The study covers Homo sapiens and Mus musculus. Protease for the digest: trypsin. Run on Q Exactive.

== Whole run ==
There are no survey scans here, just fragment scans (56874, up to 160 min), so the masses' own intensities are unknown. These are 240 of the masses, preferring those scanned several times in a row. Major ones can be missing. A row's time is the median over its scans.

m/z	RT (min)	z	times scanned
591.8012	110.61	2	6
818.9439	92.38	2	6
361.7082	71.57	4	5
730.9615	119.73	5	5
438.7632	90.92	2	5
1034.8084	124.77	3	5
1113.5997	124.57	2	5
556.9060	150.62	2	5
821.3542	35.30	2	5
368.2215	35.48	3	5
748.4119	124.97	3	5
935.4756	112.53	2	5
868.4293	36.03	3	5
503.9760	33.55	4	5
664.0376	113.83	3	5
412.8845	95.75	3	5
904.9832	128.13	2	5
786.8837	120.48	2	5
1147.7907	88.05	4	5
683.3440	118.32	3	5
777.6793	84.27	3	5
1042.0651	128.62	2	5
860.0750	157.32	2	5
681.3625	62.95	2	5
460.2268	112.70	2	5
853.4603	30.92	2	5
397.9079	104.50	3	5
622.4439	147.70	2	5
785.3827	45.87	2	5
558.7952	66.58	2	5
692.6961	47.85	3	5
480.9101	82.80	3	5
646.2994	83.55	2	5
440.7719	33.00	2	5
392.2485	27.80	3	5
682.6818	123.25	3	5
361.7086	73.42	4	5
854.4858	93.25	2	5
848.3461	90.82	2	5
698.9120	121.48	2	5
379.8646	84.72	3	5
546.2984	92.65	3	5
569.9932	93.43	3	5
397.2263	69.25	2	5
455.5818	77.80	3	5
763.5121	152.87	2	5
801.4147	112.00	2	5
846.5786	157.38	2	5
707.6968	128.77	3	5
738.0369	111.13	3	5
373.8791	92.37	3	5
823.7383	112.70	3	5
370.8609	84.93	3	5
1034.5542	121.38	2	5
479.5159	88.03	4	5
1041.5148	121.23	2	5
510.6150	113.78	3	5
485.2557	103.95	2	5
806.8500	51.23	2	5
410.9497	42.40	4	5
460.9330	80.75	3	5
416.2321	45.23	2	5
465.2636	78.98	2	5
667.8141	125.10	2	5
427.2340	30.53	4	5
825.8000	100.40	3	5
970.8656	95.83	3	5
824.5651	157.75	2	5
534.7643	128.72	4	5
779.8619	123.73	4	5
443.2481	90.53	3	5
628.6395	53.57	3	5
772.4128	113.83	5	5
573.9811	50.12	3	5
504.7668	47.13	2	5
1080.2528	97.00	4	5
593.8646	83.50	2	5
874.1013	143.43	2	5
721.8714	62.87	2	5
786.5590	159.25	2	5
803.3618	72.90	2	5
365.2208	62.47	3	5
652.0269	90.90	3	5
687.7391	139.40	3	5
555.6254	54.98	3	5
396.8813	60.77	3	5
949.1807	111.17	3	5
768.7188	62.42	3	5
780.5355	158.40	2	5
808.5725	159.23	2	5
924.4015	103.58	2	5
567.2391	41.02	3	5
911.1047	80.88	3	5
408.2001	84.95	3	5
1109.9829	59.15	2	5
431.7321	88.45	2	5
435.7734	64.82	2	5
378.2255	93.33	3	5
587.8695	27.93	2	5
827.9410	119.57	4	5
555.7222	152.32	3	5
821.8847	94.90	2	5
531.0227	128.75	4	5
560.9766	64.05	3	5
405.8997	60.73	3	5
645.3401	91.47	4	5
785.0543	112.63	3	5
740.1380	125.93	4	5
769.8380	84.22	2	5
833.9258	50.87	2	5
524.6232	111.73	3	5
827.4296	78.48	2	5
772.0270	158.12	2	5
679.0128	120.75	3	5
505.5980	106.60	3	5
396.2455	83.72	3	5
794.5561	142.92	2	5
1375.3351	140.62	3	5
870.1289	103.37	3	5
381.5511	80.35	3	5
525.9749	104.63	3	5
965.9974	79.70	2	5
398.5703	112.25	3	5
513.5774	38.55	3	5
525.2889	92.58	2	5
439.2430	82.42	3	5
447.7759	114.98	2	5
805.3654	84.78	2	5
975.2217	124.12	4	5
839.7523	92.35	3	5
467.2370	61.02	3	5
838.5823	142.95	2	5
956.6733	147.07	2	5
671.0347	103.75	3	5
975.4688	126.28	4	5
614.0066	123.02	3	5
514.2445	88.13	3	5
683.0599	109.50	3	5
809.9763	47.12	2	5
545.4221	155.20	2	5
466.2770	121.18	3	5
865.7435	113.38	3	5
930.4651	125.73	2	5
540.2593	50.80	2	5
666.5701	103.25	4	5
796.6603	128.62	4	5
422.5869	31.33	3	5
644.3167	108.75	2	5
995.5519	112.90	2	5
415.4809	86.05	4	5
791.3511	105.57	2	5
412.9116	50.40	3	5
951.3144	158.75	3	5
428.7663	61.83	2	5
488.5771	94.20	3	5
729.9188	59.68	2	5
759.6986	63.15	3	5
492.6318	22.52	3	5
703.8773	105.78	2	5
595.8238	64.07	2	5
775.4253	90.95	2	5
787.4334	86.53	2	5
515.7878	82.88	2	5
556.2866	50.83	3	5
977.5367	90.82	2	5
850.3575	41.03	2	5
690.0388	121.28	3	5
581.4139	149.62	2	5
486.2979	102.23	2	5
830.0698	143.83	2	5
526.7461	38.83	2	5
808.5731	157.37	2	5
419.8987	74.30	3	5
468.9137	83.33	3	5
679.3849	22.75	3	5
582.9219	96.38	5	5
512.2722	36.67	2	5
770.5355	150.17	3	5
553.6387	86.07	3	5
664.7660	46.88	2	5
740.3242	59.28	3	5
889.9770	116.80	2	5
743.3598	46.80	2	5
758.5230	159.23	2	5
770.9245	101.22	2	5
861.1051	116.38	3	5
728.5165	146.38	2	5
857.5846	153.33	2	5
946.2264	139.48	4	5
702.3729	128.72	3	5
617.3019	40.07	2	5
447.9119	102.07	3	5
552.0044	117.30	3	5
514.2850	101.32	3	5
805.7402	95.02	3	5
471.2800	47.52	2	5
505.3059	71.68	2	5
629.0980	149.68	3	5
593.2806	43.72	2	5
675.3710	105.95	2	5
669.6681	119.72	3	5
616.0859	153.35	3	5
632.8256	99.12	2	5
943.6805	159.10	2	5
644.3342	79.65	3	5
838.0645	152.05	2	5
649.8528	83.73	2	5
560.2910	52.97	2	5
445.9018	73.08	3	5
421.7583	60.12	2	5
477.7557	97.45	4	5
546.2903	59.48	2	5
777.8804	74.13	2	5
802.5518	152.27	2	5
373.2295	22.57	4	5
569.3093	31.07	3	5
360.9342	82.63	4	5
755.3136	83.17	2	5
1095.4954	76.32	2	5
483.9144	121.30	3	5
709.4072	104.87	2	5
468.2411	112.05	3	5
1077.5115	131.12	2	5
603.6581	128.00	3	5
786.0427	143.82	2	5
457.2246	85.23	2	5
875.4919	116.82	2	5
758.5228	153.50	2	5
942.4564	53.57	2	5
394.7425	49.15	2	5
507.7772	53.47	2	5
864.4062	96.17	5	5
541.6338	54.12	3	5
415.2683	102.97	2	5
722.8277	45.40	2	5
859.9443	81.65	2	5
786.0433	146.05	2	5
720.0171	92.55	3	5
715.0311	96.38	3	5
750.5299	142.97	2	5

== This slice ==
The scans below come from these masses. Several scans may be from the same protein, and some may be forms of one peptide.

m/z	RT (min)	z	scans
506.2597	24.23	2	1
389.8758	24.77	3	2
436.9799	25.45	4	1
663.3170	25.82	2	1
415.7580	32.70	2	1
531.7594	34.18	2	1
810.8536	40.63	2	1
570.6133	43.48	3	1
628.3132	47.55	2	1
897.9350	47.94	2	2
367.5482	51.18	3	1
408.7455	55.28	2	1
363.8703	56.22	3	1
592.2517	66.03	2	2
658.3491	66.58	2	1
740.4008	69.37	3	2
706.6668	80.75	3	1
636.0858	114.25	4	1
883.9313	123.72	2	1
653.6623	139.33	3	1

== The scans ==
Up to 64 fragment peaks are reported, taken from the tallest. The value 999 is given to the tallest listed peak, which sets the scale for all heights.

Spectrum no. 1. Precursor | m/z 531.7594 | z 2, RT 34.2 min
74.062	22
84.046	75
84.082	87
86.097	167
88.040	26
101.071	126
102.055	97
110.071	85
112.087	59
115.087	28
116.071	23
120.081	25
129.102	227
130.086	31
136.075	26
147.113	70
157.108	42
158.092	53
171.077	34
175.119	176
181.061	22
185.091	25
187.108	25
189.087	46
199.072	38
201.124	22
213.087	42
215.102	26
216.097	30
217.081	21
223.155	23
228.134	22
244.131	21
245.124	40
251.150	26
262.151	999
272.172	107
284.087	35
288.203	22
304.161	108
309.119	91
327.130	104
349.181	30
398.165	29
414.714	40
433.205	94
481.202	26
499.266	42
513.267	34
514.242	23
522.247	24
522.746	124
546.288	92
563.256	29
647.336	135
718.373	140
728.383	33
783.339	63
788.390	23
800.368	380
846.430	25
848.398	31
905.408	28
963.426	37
Match: ESQATLEER, confident
From: Protein O-GlcNAcase (OGA, O60502)
Peaks accounted for:
175.119: y1
304.161: y2
433.205: y3
546.288: y4
647.336: y5
718.373: y6
846.430: y7
217.081: b2
157.108: y1-H2O
158.092: y1-NH3
414.714: y7-H2O^2+
199.072: b2-H2O
327.130: b3-H2O
398.165: b4-H2O
102.055: a1
189.087: a2
522.746: precursor-H2O^2+
84.046: E-H2O immonium
86.097: L/I immonium
101.071: Q immonium
112.087: R-NH3 immonium

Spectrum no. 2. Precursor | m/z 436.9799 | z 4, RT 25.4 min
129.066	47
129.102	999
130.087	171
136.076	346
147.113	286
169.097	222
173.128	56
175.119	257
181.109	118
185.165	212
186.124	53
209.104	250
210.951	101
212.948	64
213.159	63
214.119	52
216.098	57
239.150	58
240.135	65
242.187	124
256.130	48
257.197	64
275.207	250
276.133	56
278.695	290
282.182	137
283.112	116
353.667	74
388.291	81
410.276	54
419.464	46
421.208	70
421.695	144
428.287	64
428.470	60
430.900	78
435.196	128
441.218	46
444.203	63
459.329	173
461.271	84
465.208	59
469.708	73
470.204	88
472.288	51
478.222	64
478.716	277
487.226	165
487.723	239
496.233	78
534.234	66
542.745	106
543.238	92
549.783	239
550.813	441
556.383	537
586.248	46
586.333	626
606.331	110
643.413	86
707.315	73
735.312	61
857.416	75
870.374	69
Match: QKSDHGAYSQSPAIKK, confident
From: DDB1- and CUL4-associated factor 1 (DCAF1, Q9Y4B6)
Peaks accounted for:
147.113: y1
275.207: y2
388.291: y3
459.329: y4
556.383: y5
278.695: y5^2+
643.413: y6
444.203: b8^2+
487.723: b9^2+
129.102: y1-H2O
130.087: y1-NH3
257.197: y2-H2O
239.150: b2-H2O
240.135: b2-NH3
707.315: b7-NH3
353.667: b7-H2O^2+
870.374: b8-NH3
435.196: b8-H2O^2+
478.716: b9-H2O^2+
542.745: b10-H2O^2+
543.238: b10-NH3^2+
256.130: int(SPA)
282.182: int(PAI)
410.276: int(PAIK)
136.076: Y immonium

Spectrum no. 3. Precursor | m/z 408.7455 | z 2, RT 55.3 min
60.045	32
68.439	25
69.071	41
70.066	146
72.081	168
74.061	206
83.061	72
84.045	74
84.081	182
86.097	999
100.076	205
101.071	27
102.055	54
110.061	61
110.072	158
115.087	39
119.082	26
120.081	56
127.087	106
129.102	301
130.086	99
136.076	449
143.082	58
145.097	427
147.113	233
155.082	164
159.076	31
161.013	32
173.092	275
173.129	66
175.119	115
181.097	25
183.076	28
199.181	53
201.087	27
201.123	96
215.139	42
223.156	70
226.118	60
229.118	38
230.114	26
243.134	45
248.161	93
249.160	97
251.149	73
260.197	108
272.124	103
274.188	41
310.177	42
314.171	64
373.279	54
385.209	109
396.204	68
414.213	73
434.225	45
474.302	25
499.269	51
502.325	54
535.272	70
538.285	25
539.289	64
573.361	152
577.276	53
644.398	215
Match: ATAAELLK, confident
From: Serine/threonine-protein kinase PAK 4 (PAK4, O96013)
Peaks accounted for:
147.113: y1
260.197: y2
373.279: y3
502.325: y4
573.361: y5
644.398: y6
173.092: b2
129.102: y1-H2O
130.086: y1-NH3
155.082: b2-H2O
226.118: b3-H2O
145.097: a2
115.087: int(AA-CO)
143.082: int(AA)
183.076: int(AE-H2O)
201.087: int(AE)
215.139: int(EL-CO)
243.134: int(EL)
272.124: int(AAE)
314.171: int(AEL)
385.209: int(AAEL)
74.061: T immonium
84.045: E-H2O immonium
84.081: K-NH3 immonium
86.097: L/I immonium
102.055: E immonium

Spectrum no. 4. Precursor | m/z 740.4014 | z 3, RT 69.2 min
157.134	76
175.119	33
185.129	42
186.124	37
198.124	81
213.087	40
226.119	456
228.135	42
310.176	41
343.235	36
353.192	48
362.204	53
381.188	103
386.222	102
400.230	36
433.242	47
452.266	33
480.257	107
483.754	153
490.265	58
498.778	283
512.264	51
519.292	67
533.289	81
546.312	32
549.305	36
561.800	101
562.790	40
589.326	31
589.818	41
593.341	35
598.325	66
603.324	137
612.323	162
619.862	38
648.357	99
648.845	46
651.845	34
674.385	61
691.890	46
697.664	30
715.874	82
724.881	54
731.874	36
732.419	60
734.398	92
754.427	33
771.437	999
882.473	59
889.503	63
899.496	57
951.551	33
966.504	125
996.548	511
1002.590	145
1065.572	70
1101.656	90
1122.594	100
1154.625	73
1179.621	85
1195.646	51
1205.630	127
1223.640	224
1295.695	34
Match: DKRPLSGPDVGTPQPAGLASGAK, confident
From: Serine/threonine-protein kinase PAK 4 (PAK4, O96013)
Peaks accounted for:
362.204: y4
433.242: y5
674.385: y8
771.437: y9
386.222: y9^2+
899.496: y10
996.548: y11
498.778: y11^2+
549.305: y12^2+
1154.625: y13
400.230: b3
754.427: b7
966.504: b9
483.754: b9^2+
1065.572: b10
533.289: b10^2+
1122.594: b11
561.800: b11^2+
1223.640: b12
612.323: b12^2+
724.881: b14^2+
882.473: y10-NH3
490.265: y11-NH3^2+
226.119: b2-H2O
480.257: b4-NH3
593.341: b5-NH3
1205.630: b12-H2O
603.324: b12-H2O^2+
651.845: b13-H2O^2+
715.874: b14-H2O^2+
1195.646: a12
734.398: precursor-H2O^3+
157.134: int(LA-CO)
185.129: int(LA)
213.087: int(PD)

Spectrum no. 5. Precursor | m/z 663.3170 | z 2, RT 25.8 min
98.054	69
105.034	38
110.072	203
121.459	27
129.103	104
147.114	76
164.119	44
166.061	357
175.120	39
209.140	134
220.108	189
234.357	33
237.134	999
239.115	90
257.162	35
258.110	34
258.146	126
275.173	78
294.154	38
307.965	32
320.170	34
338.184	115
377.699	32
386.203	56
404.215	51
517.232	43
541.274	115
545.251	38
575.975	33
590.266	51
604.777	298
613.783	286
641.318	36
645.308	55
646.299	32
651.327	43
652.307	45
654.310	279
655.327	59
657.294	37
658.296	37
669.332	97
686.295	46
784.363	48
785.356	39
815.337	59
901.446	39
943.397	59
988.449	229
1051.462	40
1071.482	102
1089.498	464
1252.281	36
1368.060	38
Match: VHTGFDQHEQK, confident
From: Serine/threonine-protein kinase PAK 4 (PAK4, O96013)
Peaks accounted for:
147.114: y1
275.173: y2
404.215: y3
541.274: y4
669.332: y5
784.363: y6
988.449: y8
1089.498: y9
545.251: y9^2+
613.783: y10^2+
237.134: b2
338.184: b3
657.294: b6
785.356: b7
1051.462: b9
590.266: b10^2+
129.103: y1-H2O
257.162: y2-H2O
258.146: y2-NH3
386.203: y3-H2O
651.327: y5-H2O
652.307: y5-NH3
1071.482: y9-H2O
604.777: y10-H2O^2+
320.170: b3-H2O
517.232: b9-H2O^2+
209.140: a2
654.310: precursor-H2O^2+
239.115: int(HT)
258.110: int(EQ)
110.072: H immonium

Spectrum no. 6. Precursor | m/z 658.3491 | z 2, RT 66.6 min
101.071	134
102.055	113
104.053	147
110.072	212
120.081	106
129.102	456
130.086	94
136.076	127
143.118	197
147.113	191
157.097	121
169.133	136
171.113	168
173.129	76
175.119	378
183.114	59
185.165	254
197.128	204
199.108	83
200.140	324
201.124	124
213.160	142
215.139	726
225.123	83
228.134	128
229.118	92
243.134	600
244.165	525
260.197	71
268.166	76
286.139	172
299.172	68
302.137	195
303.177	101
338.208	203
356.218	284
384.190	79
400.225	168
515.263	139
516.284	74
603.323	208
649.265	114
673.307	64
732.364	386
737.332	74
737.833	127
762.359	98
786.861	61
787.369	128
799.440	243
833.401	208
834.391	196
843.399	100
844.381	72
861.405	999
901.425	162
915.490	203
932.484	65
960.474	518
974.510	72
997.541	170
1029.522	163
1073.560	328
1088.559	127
Match: EILVEESNVQR, confident
From: Serine/threonine-protein phosphatase 4 catalytic subunit (PPP4C, P60510)
Peaks accounted for:
175.119: y1
303.177: y2
516.284: y4
603.323: y5
732.364: y6
861.405: y7
960.474: y8
1073.560: y9
243.134: b2
356.218: b3
843.399: y7-H2O
844.381: y7-NH3
225.123: b2-H2O
338.208: b3-H2O
102.055: a1
215.139: a2
185.165: int(LV-CO)
200.140: int(VQ-CO)
201.124: int(VE-CO)
213.160: int(LV)
228.134: int(VQ)
229.118: int(VE)
101.071: Q immonium

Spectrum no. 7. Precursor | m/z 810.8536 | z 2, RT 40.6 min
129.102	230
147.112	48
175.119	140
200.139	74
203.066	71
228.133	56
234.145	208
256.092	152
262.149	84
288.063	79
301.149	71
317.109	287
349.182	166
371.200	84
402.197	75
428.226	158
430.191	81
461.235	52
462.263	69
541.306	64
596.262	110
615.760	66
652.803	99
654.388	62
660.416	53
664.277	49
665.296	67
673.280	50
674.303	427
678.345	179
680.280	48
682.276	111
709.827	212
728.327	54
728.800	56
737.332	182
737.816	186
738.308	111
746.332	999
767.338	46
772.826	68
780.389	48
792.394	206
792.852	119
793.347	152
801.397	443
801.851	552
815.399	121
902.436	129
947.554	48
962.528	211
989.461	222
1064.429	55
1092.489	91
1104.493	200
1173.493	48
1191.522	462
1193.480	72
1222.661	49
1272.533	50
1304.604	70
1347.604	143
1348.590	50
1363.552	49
Match: SDNLSDSSHSEISSR, probable
From: Rap guanine nucleotide exchange factor 6 (RAPGEF6, Q8TEU7)
Peaks accounted for:
175.119: y1
262.149: y2
349.182: y3
462.263: y4
678.345: y6
815.399: y7
902.436: y8
989.461: y9
1104.493: y10
1191.522: y11
596.262: y11^2+
1304.604: y12
652.803: y12^2+
709.827: y13^2+
767.338: y14^2+
203.066: b2
317.109: b3
430.191: b4
1272.533: b12
680.280: b13^2+
1173.493: y11-H2O
402.197: a4
801.851: precursor-H2O^2+

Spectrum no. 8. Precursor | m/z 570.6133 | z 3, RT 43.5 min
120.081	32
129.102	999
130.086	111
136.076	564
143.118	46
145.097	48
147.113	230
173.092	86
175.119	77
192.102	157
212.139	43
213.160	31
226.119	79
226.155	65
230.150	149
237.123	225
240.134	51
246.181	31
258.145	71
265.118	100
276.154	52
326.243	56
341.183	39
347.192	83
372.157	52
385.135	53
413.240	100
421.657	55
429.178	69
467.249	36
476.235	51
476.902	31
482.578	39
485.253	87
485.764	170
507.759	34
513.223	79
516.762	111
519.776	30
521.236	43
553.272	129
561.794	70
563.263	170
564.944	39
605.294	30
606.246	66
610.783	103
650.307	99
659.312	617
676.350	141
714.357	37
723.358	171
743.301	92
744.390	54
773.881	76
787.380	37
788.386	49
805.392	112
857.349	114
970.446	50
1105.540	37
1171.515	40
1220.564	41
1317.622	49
Match: YTKPN(+0.98)GDKELSEAEK, confident
From: Protein O-GlcNAcase (OGA, O60502)
Peaks accounted for:
147.113: y1
276.154: y2
347.192: y3
476.235: y4
563.263: y5
676.350: y6
805.392: y7
467.249: y8^2+
1105.540: y10
553.272: y10^2+
1220.564: y11
610.783: y11^2+
1317.622: y12
659.312: y12^2+
723.358: y13^2+
482.578: y13^3+
773.881: y14^2+
265.118: b2
605.294: b5
129.102: y1-H2O
130.086: y1-NH3
258.145: y2-H2O
787.380: y7-H2O
650.307: y12-H2O^2+
714.357: y13-H2O^2+
237.123: a2
212.139: int(TK-H2O)
226.155: int(KP)
230.150: int(TK)
341.183: int(KPN(+0.98))
385.135: int(PN(+0.98)GD)
136.076: Y immonium

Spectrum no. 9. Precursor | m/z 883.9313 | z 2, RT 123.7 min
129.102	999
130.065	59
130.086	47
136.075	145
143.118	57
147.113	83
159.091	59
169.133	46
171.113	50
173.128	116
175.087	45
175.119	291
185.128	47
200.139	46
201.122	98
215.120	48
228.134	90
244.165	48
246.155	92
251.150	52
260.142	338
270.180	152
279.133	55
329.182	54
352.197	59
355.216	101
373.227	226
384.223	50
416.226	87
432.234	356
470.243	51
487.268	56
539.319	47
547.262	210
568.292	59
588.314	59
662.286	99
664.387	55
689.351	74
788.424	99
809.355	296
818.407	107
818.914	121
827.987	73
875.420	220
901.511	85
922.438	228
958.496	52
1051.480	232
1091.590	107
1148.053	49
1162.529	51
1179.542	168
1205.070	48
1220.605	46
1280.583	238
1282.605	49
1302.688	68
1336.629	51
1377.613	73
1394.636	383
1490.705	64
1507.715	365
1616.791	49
Match: MKLNTQEIFDDWAR, confident
From: Cytoplasmic dynein 1 heavy chain 1 (DYNC1H1, Q14204)
Peaks accounted for:
175.119: y1
246.155: y2
432.234: y3
547.262: y4
662.286: y5
809.355: y6
922.438: y7
1051.480: y8
1179.542: y9
1280.583: y10
1394.636: y11
1507.715: y12
818.407: y13^2+
260.142: b2
373.227: b3
487.268: b4
588.314: b5
958.496: b8
1220.605: b10
1377.613: y11-NH3
355.216: b3-H2O
470.243: b4-NH3
875.420: precursor-NH3^2+
200.139: int(LN-CO)
228.134: int(LN)
329.182: int(LNT)
159.091: W immonium
818.914: y13^2+ 13C

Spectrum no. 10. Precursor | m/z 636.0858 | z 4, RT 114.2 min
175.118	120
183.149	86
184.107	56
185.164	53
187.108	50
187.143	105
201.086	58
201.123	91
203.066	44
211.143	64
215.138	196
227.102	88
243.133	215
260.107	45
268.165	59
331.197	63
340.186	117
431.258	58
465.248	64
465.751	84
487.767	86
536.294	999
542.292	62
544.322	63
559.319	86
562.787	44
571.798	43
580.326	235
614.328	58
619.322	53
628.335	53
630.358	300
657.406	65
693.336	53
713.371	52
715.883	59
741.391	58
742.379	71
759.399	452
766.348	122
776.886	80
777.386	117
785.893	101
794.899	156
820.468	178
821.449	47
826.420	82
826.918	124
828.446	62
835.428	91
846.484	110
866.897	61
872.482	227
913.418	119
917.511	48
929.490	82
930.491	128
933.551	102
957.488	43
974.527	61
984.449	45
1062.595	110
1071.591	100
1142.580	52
Match: QMSVKEDLDKVEPAVIEAQNAVK, probable
From: Cytoplasmic dynein 1 heavy chain 1 (DYNC1H1, Q14204)
Peaks accounted for:
431.258: y4
559.319: y5
630.358: y6
759.399: y7
872.482: y8
260.107: b2
785.893: b14^2+
835.428: b15^2+
742.379: b20^3+
542.292: y5-NH3
741.391: y7-H2O
693.336: b12-NH3^2+
776.886: b14-H2O^2+
777.386: b14-NH3^2+
826.420: b15-H2O^2+
826.918: b15-NH3^2+
268.165: int(PAV)
Likely also present: LPEIYIQLQR, 2+, precursor 636.87. Ions: y1 175.118, b2 211.143, b3 340.186, y4 544.322, y5 657.406, y6 820.468, y7 933.551, y8 1062.595

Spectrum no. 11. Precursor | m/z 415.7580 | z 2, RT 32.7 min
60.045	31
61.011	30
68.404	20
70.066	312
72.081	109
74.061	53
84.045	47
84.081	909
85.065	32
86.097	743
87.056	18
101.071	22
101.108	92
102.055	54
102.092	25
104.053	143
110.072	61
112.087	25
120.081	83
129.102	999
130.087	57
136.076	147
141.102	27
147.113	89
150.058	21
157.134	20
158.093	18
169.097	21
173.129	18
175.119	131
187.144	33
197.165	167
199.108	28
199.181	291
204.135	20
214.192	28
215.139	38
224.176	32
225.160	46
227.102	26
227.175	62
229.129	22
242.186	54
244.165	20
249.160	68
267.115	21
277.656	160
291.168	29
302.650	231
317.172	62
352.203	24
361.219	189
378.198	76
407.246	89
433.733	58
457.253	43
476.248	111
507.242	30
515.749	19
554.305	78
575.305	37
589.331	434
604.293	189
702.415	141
Match: KIIDSVR, confident
From: Cytoplasmic dynein 1 heavy chain 1 (DYNC1H1, Q14204)
Peaks accounted for:
175.119: y1
361.219: y3
476.248: y4
589.331: y5
702.415: y6
242.186: b2
158.093: y1-NH3
224.176: b2-H2O
225.160: b2-NH3
101.108: a1
214.192: a2
407.246: precursor-NH3^2+
60.045: S immonium
72.081: V immonium
84.081: K-NH3 immonium
86.097: L/I immonium
112.087: R-NH3 immonium
Likely also present: LIPESSGK, 2+, precursor 415.74. Ions: y1 147.113, y2 204.135, b2 227.175, y3 291.168, y4 378.198, y5 507.242, y6 604.293

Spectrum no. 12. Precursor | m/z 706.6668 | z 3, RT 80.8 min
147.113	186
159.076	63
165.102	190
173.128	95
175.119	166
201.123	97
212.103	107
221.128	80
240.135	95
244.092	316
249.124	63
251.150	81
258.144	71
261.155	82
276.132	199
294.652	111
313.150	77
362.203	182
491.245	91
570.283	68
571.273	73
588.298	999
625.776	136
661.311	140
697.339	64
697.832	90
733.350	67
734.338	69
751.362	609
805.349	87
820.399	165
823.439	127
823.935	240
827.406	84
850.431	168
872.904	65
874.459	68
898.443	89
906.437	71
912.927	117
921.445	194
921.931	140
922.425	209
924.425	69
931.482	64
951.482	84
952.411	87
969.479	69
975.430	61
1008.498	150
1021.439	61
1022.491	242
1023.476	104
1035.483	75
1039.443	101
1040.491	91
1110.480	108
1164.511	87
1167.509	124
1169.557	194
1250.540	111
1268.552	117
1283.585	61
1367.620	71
Match: FQEDREFSAGTVYPETNK, confident
From: NEDD4-binding protein 1 (N4BP1, O75113)
Peaks accounted for:
147.113: y1
261.155: y2
362.203: y3
491.245: y4
588.298: y5
294.652: y5^2+
751.362: y6
850.431: y7
951.482: y8
1008.498: y9
921.931: y16^2+
276.132: b2
805.349: b6
952.411: b7
1039.443: b8
1110.480: b9
1167.509: b10
1268.552: b11
1367.620: b12
570.283: y5-H2O
571.273: y5-NH3
733.350: y6-H2O
734.338: y6-NH3
912.927: y16-H2O^2+
1021.439: b8-H2O
1250.540: b11-H2O
625.776: b11-H2O^2+
924.425: a7
159.076: int(SA)
173.128: int(TV-CO)
201.123: int(TV)
240.135: int(GTV-H2O)
258.144: int(GTV)
922.425: y16^2+ 13C

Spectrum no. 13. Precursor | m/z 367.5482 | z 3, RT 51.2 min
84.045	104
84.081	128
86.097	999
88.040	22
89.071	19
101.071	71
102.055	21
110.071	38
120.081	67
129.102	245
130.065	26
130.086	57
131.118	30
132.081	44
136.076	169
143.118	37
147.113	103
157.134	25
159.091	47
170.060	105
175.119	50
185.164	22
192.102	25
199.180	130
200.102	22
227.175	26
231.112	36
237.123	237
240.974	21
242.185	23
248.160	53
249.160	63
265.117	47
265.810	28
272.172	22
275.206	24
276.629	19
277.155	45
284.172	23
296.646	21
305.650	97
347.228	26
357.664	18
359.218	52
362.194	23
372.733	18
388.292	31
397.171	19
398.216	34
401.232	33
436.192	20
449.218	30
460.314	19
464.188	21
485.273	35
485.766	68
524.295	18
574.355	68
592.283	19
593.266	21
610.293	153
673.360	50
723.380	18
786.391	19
Match: IQDGLGELKK, confident
From: Cullin-1 (CUL1, Q13616)
Peaks accounted for:
147.113: y1
275.206: y2
388.292: y3
574.355: y5
372.733: y7^2+
129.102: y1-H2O
130.086: y1-NH3
485.273: y9-H2O^2+
485.766: y9-NH3^2+
397.171: b4-NH3
84.045: E-H2O immonium
84.081: K-NH3 immonium
86.097: L/I immonium
88.040: D immonium
101.071: Q immonium
102.055: E immonium

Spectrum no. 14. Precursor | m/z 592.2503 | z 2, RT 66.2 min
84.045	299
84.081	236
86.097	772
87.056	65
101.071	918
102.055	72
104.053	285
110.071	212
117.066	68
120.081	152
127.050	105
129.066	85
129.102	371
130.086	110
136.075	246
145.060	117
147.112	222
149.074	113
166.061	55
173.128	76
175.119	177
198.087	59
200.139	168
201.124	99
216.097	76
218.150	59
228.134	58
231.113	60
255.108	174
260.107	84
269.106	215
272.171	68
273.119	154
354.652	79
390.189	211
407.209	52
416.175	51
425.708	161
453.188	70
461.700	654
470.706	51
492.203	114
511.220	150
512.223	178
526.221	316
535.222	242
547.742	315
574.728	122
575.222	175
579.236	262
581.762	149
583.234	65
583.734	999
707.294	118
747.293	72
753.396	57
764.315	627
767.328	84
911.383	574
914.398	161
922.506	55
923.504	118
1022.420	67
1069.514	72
Match: not identified

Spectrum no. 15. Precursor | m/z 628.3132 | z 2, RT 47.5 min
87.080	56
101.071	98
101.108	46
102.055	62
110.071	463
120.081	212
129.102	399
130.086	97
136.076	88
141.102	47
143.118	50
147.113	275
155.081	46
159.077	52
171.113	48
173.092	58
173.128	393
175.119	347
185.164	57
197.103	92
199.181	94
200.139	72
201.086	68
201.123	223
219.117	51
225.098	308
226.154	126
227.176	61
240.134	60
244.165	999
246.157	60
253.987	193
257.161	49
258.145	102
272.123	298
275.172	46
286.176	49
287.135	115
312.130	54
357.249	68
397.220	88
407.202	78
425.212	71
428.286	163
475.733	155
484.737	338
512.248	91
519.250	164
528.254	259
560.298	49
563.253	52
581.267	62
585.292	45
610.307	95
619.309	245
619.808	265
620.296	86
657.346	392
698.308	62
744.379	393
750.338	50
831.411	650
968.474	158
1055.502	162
Match: SLSHSSPWQAR, confident
From: 1-phosphatidylinositol 3-phosphate 5-kinase (PIKFYVE, Q9Y2I7)
Peaks accounted for:
175.119: y1
246.157: y2
560.298: y4
657.346: y5
744.379: y6
831.411: y7
968.474: y8
484.737: y8^2+
1055.502: y9
528.254: y9^2+
201.123: b2
425.212: b4
512.248: b5
475.733: y8-H2O^2+
519.250: y9-H2O^2+
407.202: b4-H2O
581.267: b6-H2O
173.128: a2
397.220: a4
619.309: precursor-H2O^2+
619.808: precursor-NH3^2+
197.103: int(SH-CO)
225.098: int(SH)
272.123: int(SSP)
312.130: int(SHS)
101.071: Q immonium
110.071: H immonium

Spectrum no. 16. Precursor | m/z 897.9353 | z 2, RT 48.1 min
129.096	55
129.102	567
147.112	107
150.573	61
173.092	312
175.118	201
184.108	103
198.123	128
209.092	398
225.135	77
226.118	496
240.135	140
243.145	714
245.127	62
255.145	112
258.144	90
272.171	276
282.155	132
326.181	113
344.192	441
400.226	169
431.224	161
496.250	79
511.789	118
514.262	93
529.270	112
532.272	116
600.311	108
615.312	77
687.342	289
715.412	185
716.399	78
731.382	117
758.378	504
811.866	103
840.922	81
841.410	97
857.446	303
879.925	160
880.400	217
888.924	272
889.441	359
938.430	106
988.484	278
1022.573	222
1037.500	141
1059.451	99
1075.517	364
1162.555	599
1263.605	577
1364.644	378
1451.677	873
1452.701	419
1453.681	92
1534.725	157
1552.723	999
Match: NKTSTTSSMVASAEQPR, confident
From: Protein phosphatase inhibitor 2 (PPP1R2, P41236) (or a close relative)
Peaks accounted for:
175.118: y1
272.171: y2
400.226: y3
529.270: y4
600.311: y5
687.342: y6
758.378: y7
857.446: y8
988.484: y9
1075.517: y10
1162.555: y11
1263.605: y12
1364.644: y13
1451.677: y14
1552.723: y15
840.922: y16^2+
243.145: b2
344.192: b3
431.224: b4
532.272: b5
938.430: b9
1037.500: b10
255.145: y2-NH3
1534.725: y15-H2O
225.135: b2-H2O
226.118: b2-NH3
326.181: b3-H2O
514.262: b5-H2O
615.312: b6-H2O
888.924: precursor-H2O^2+
240.135: int(VAS-H2O)
258.144: int(VAS)

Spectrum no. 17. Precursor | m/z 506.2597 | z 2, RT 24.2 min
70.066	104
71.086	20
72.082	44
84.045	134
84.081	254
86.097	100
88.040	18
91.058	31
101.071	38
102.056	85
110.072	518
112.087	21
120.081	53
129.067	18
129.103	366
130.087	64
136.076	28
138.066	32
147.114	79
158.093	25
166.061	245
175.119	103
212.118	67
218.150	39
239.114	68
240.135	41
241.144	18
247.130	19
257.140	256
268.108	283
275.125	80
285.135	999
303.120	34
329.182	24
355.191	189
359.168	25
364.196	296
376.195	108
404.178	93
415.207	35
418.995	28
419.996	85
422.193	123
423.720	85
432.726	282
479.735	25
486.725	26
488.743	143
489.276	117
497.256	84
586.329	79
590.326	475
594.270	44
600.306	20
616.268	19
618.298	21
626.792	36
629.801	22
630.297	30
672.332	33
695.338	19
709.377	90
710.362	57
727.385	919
Match: FHHTIGGSR, confident
From: Large ribosomal subunit protein eL15 (RPL15, P61313)
Peaks accounted for:
175.119: y1
376.195: y4
489.276: y5
590.326: y6
727.385: y7
364.196: y7^2+
432.726: y8^2+
285.135: b2
422.193: b3
158.093: y1-NH3
359.168: y4-NH3
709.377: y7-H2O
710.362: y7-NH3
355.191: y7-H2O^2+
423.720: y8-H2O^2+
257.140: a2
497.256: precursor-H2O^2+
239.114: int(HT)
247.130: int(HH-CO)
275.125: int(HH)
329.182: int(TIGG)
86.097: L/I immonium
110.072: H immonium
112.087: R-NH3 immonium
120.081: F immonium

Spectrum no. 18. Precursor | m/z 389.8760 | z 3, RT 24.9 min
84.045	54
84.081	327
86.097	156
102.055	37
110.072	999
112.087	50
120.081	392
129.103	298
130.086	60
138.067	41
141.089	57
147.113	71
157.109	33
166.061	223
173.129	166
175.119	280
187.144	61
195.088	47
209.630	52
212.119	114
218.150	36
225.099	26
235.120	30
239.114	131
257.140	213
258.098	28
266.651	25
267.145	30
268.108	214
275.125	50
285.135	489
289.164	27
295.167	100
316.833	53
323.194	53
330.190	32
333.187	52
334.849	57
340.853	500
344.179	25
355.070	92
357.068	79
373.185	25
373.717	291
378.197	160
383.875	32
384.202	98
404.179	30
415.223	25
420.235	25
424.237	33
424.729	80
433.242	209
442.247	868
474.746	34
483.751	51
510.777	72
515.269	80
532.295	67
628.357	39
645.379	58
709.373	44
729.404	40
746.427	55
Compared with scan 17, this peptide measures about 156.10 Da heavier. Recurring here: scan 17's b2 and y1. Moved by the same mass, divided by the ion's charge: that scan's y4 to 532.295 (y5 here), y5 to 645.379 (y6 here), y6 to 746.427 (y7 here), y7^2+ to 442.247 (y8^2+ here), y8^2+ to 510.777 (y9^2+ here).
Match: FHHTIGGSRR, confident
From: Large ribosomal subunit protein eL15 (RPL15, P61313)
Peaks accounted for:
175.119: y1
209.630: y3^2+
532.295: y5
266.651: y5^2+
645.379: y6
323.194: y6^2+
746.427: y7
373.717: y7^2+
442.247: y8^2+
295.167: y8^3+
510.777: y9^2+
340.853: y9^3+
285.135: b2
157.109: y1-H2O
515.269: y5-NH3
628.357: y6-NH3
729.404: y7-NH3
433.242: y8-H2O^2+
404.179: b3-H2O
257.140: a2
383.875: precursor-H2O^3+
384.202: precursor-NH3^3+
239.114: int(HT)
275.125: int(HH)
86.097: L/I immonium
110.072: H immonium
112.087: R-NH3 immonium
120.081: F immonium

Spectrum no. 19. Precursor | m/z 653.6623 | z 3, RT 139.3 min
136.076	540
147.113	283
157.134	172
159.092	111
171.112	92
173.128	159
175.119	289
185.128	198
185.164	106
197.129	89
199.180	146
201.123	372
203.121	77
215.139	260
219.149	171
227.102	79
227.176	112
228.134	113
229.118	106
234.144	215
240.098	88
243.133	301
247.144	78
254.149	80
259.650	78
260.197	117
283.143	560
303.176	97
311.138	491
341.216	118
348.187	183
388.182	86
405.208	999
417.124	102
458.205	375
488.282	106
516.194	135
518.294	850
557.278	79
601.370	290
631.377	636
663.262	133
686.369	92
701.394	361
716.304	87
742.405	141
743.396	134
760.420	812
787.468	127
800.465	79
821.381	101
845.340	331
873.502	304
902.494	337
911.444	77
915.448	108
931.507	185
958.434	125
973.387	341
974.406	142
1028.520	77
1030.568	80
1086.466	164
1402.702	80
Match: FYFVGDEDLLEIIGNSK, confident
From: Cytoplasmic dynein 1 heavy chain 1 (DYNC1H1, Q14204)
Peaks accounted for:
147.113: y1
234.144: y2
348.187: y3
405.208: y4
518.294: y5
259.650: y5^2+
631.377: y6
760.420: y7
873.502: y8
1402.702: y13
311.138: b2
458.205: b3
557.278: b4
973.387: b8
1086.466: b9
388.182: y4-NH3
742.405: y7-H2O
743.396: y7-NH3
283.143: a2
171.112: int(IG)
199.180: int(LL-CO)
201.123: int(DL-CO)
215.139: int(LE-CO)
219.149: int(FV-CO)
227.176: int(LL)
229.118: int(DL)
243.133: int(LE)
247.144: int(FV)
417.124: int(GDED)
136.076: Y immonium
Likely also present: MMAIAPNVTVMVGELVGAR, 3+, precursor 653.68. Ions: y1 175.119, y3 303.176, y7 701.394, y8 800.465, y9 931.507, b10 1028.520, y10 1030.568

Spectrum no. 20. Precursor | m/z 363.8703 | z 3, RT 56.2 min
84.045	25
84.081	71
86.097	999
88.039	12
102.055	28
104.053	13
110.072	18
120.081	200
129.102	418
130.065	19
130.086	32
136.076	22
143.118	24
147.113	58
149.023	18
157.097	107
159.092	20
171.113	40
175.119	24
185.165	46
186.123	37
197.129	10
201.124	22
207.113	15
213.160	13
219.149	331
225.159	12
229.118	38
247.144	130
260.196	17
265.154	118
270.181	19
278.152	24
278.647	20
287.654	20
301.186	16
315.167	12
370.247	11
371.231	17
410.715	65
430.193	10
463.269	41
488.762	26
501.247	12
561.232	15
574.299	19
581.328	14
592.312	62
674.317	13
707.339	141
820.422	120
Match: IGVLDEGKMK, confident
From: Small ribosomal subunit protein uS4 (RPS9, P46781)
Peaks accounted for:
147.113: y1
278.152: y2
463.269: y4
592.312: y5
707.339: y6
820.422: y7
410.715: y7^2+
488.762: y9^2+
171.113: b2
270.181: b3
129.102: y1-H2O
130.086: y1-NH3
574.299: y5-H2O
287.654: y5-H2O^2+
143.118: a2
157.097: int(GV)
185.165: int(VL-CO)
186.123: int(GK)
201.124: int(LD-CO)
213.160: int(VL)
229.118: int(LD)
315.167: int(EGK)
430.193: int(DEGK)
84.045: E-H2O immonium
84.081: K-NH3 immonium
86.097: L/I immonium
88.039: D immonium
102.055: E immonium
104.053: M immonium

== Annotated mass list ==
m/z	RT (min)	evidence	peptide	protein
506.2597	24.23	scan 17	FHHTIGGSR	RPL15
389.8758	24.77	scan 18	FHHTIGGSRR	RPL15
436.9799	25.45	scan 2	QKSDHGAYSQSPAIKK	DCAF1
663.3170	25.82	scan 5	VHTGFDQHEQK	PAK4
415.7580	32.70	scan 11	KIIDSVR	DYNC1H1
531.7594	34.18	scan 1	ESQATLEER	OGA
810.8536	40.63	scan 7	SDNLSDSSHSEISSR	RAPGEF6
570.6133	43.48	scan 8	YTKPN(+0.98)GDKELSEAEK	OGA
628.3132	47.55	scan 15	SLSHSSPWQAR	PIKFYVE
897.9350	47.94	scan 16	NKTSTTSSMVASAEQPR	PPP1R2 (or a close relative)
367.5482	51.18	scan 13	IQDGLGELKK	CUL1
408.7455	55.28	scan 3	ATAAELLK	PAK4
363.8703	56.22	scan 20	IGVLDEGKMK	RPS9
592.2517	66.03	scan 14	unassigned	-
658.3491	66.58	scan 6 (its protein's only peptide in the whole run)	EILVEESNVQR	PPP4C (rests on one peptide)
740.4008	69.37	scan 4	DKRPLSGPDVGTPQPAGLASGAK	PAK4
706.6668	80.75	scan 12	FQEDREFSAGTVYPETNK	N4BP1
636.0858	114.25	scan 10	QMSVKEDLDKVEPAVIEAQNAVK	DYNC1H1
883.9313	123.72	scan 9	MKLNTQEIFDDWAR	DYNC1H1
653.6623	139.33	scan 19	FYFVGDEDLLEIIGNSK	DYNC1H1

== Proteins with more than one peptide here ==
- Scans 1 and 8: 2 peptides of Protein O-GlcNAcase (OGA, O60502). These scans cover residues 5-13 and 805-819 of its 916 residues.
- Scans 3, 4 and 5: 3 peptides of Serine/threonine-protein kinase PAK 4 (PAK4, O96013). These scans cover residues 21-31, 176-198 and 561-568 of its 591 residues.
- Scans 9, 10, 11 and 19: 4 peptides of Cytoplasmic dynein 1 heavy chain 1 (DYNC1H1, Q14204). These scans cover residues 691-704, 1629-1645, 2286-2292 and 3275-3297 of its 4646 residues.
- Scans 17 and 18: 2 peptides of Large ribosomal subunit protein eL15 (RPL15, P61313). These scans cover residues 180-189 of its 204 residues.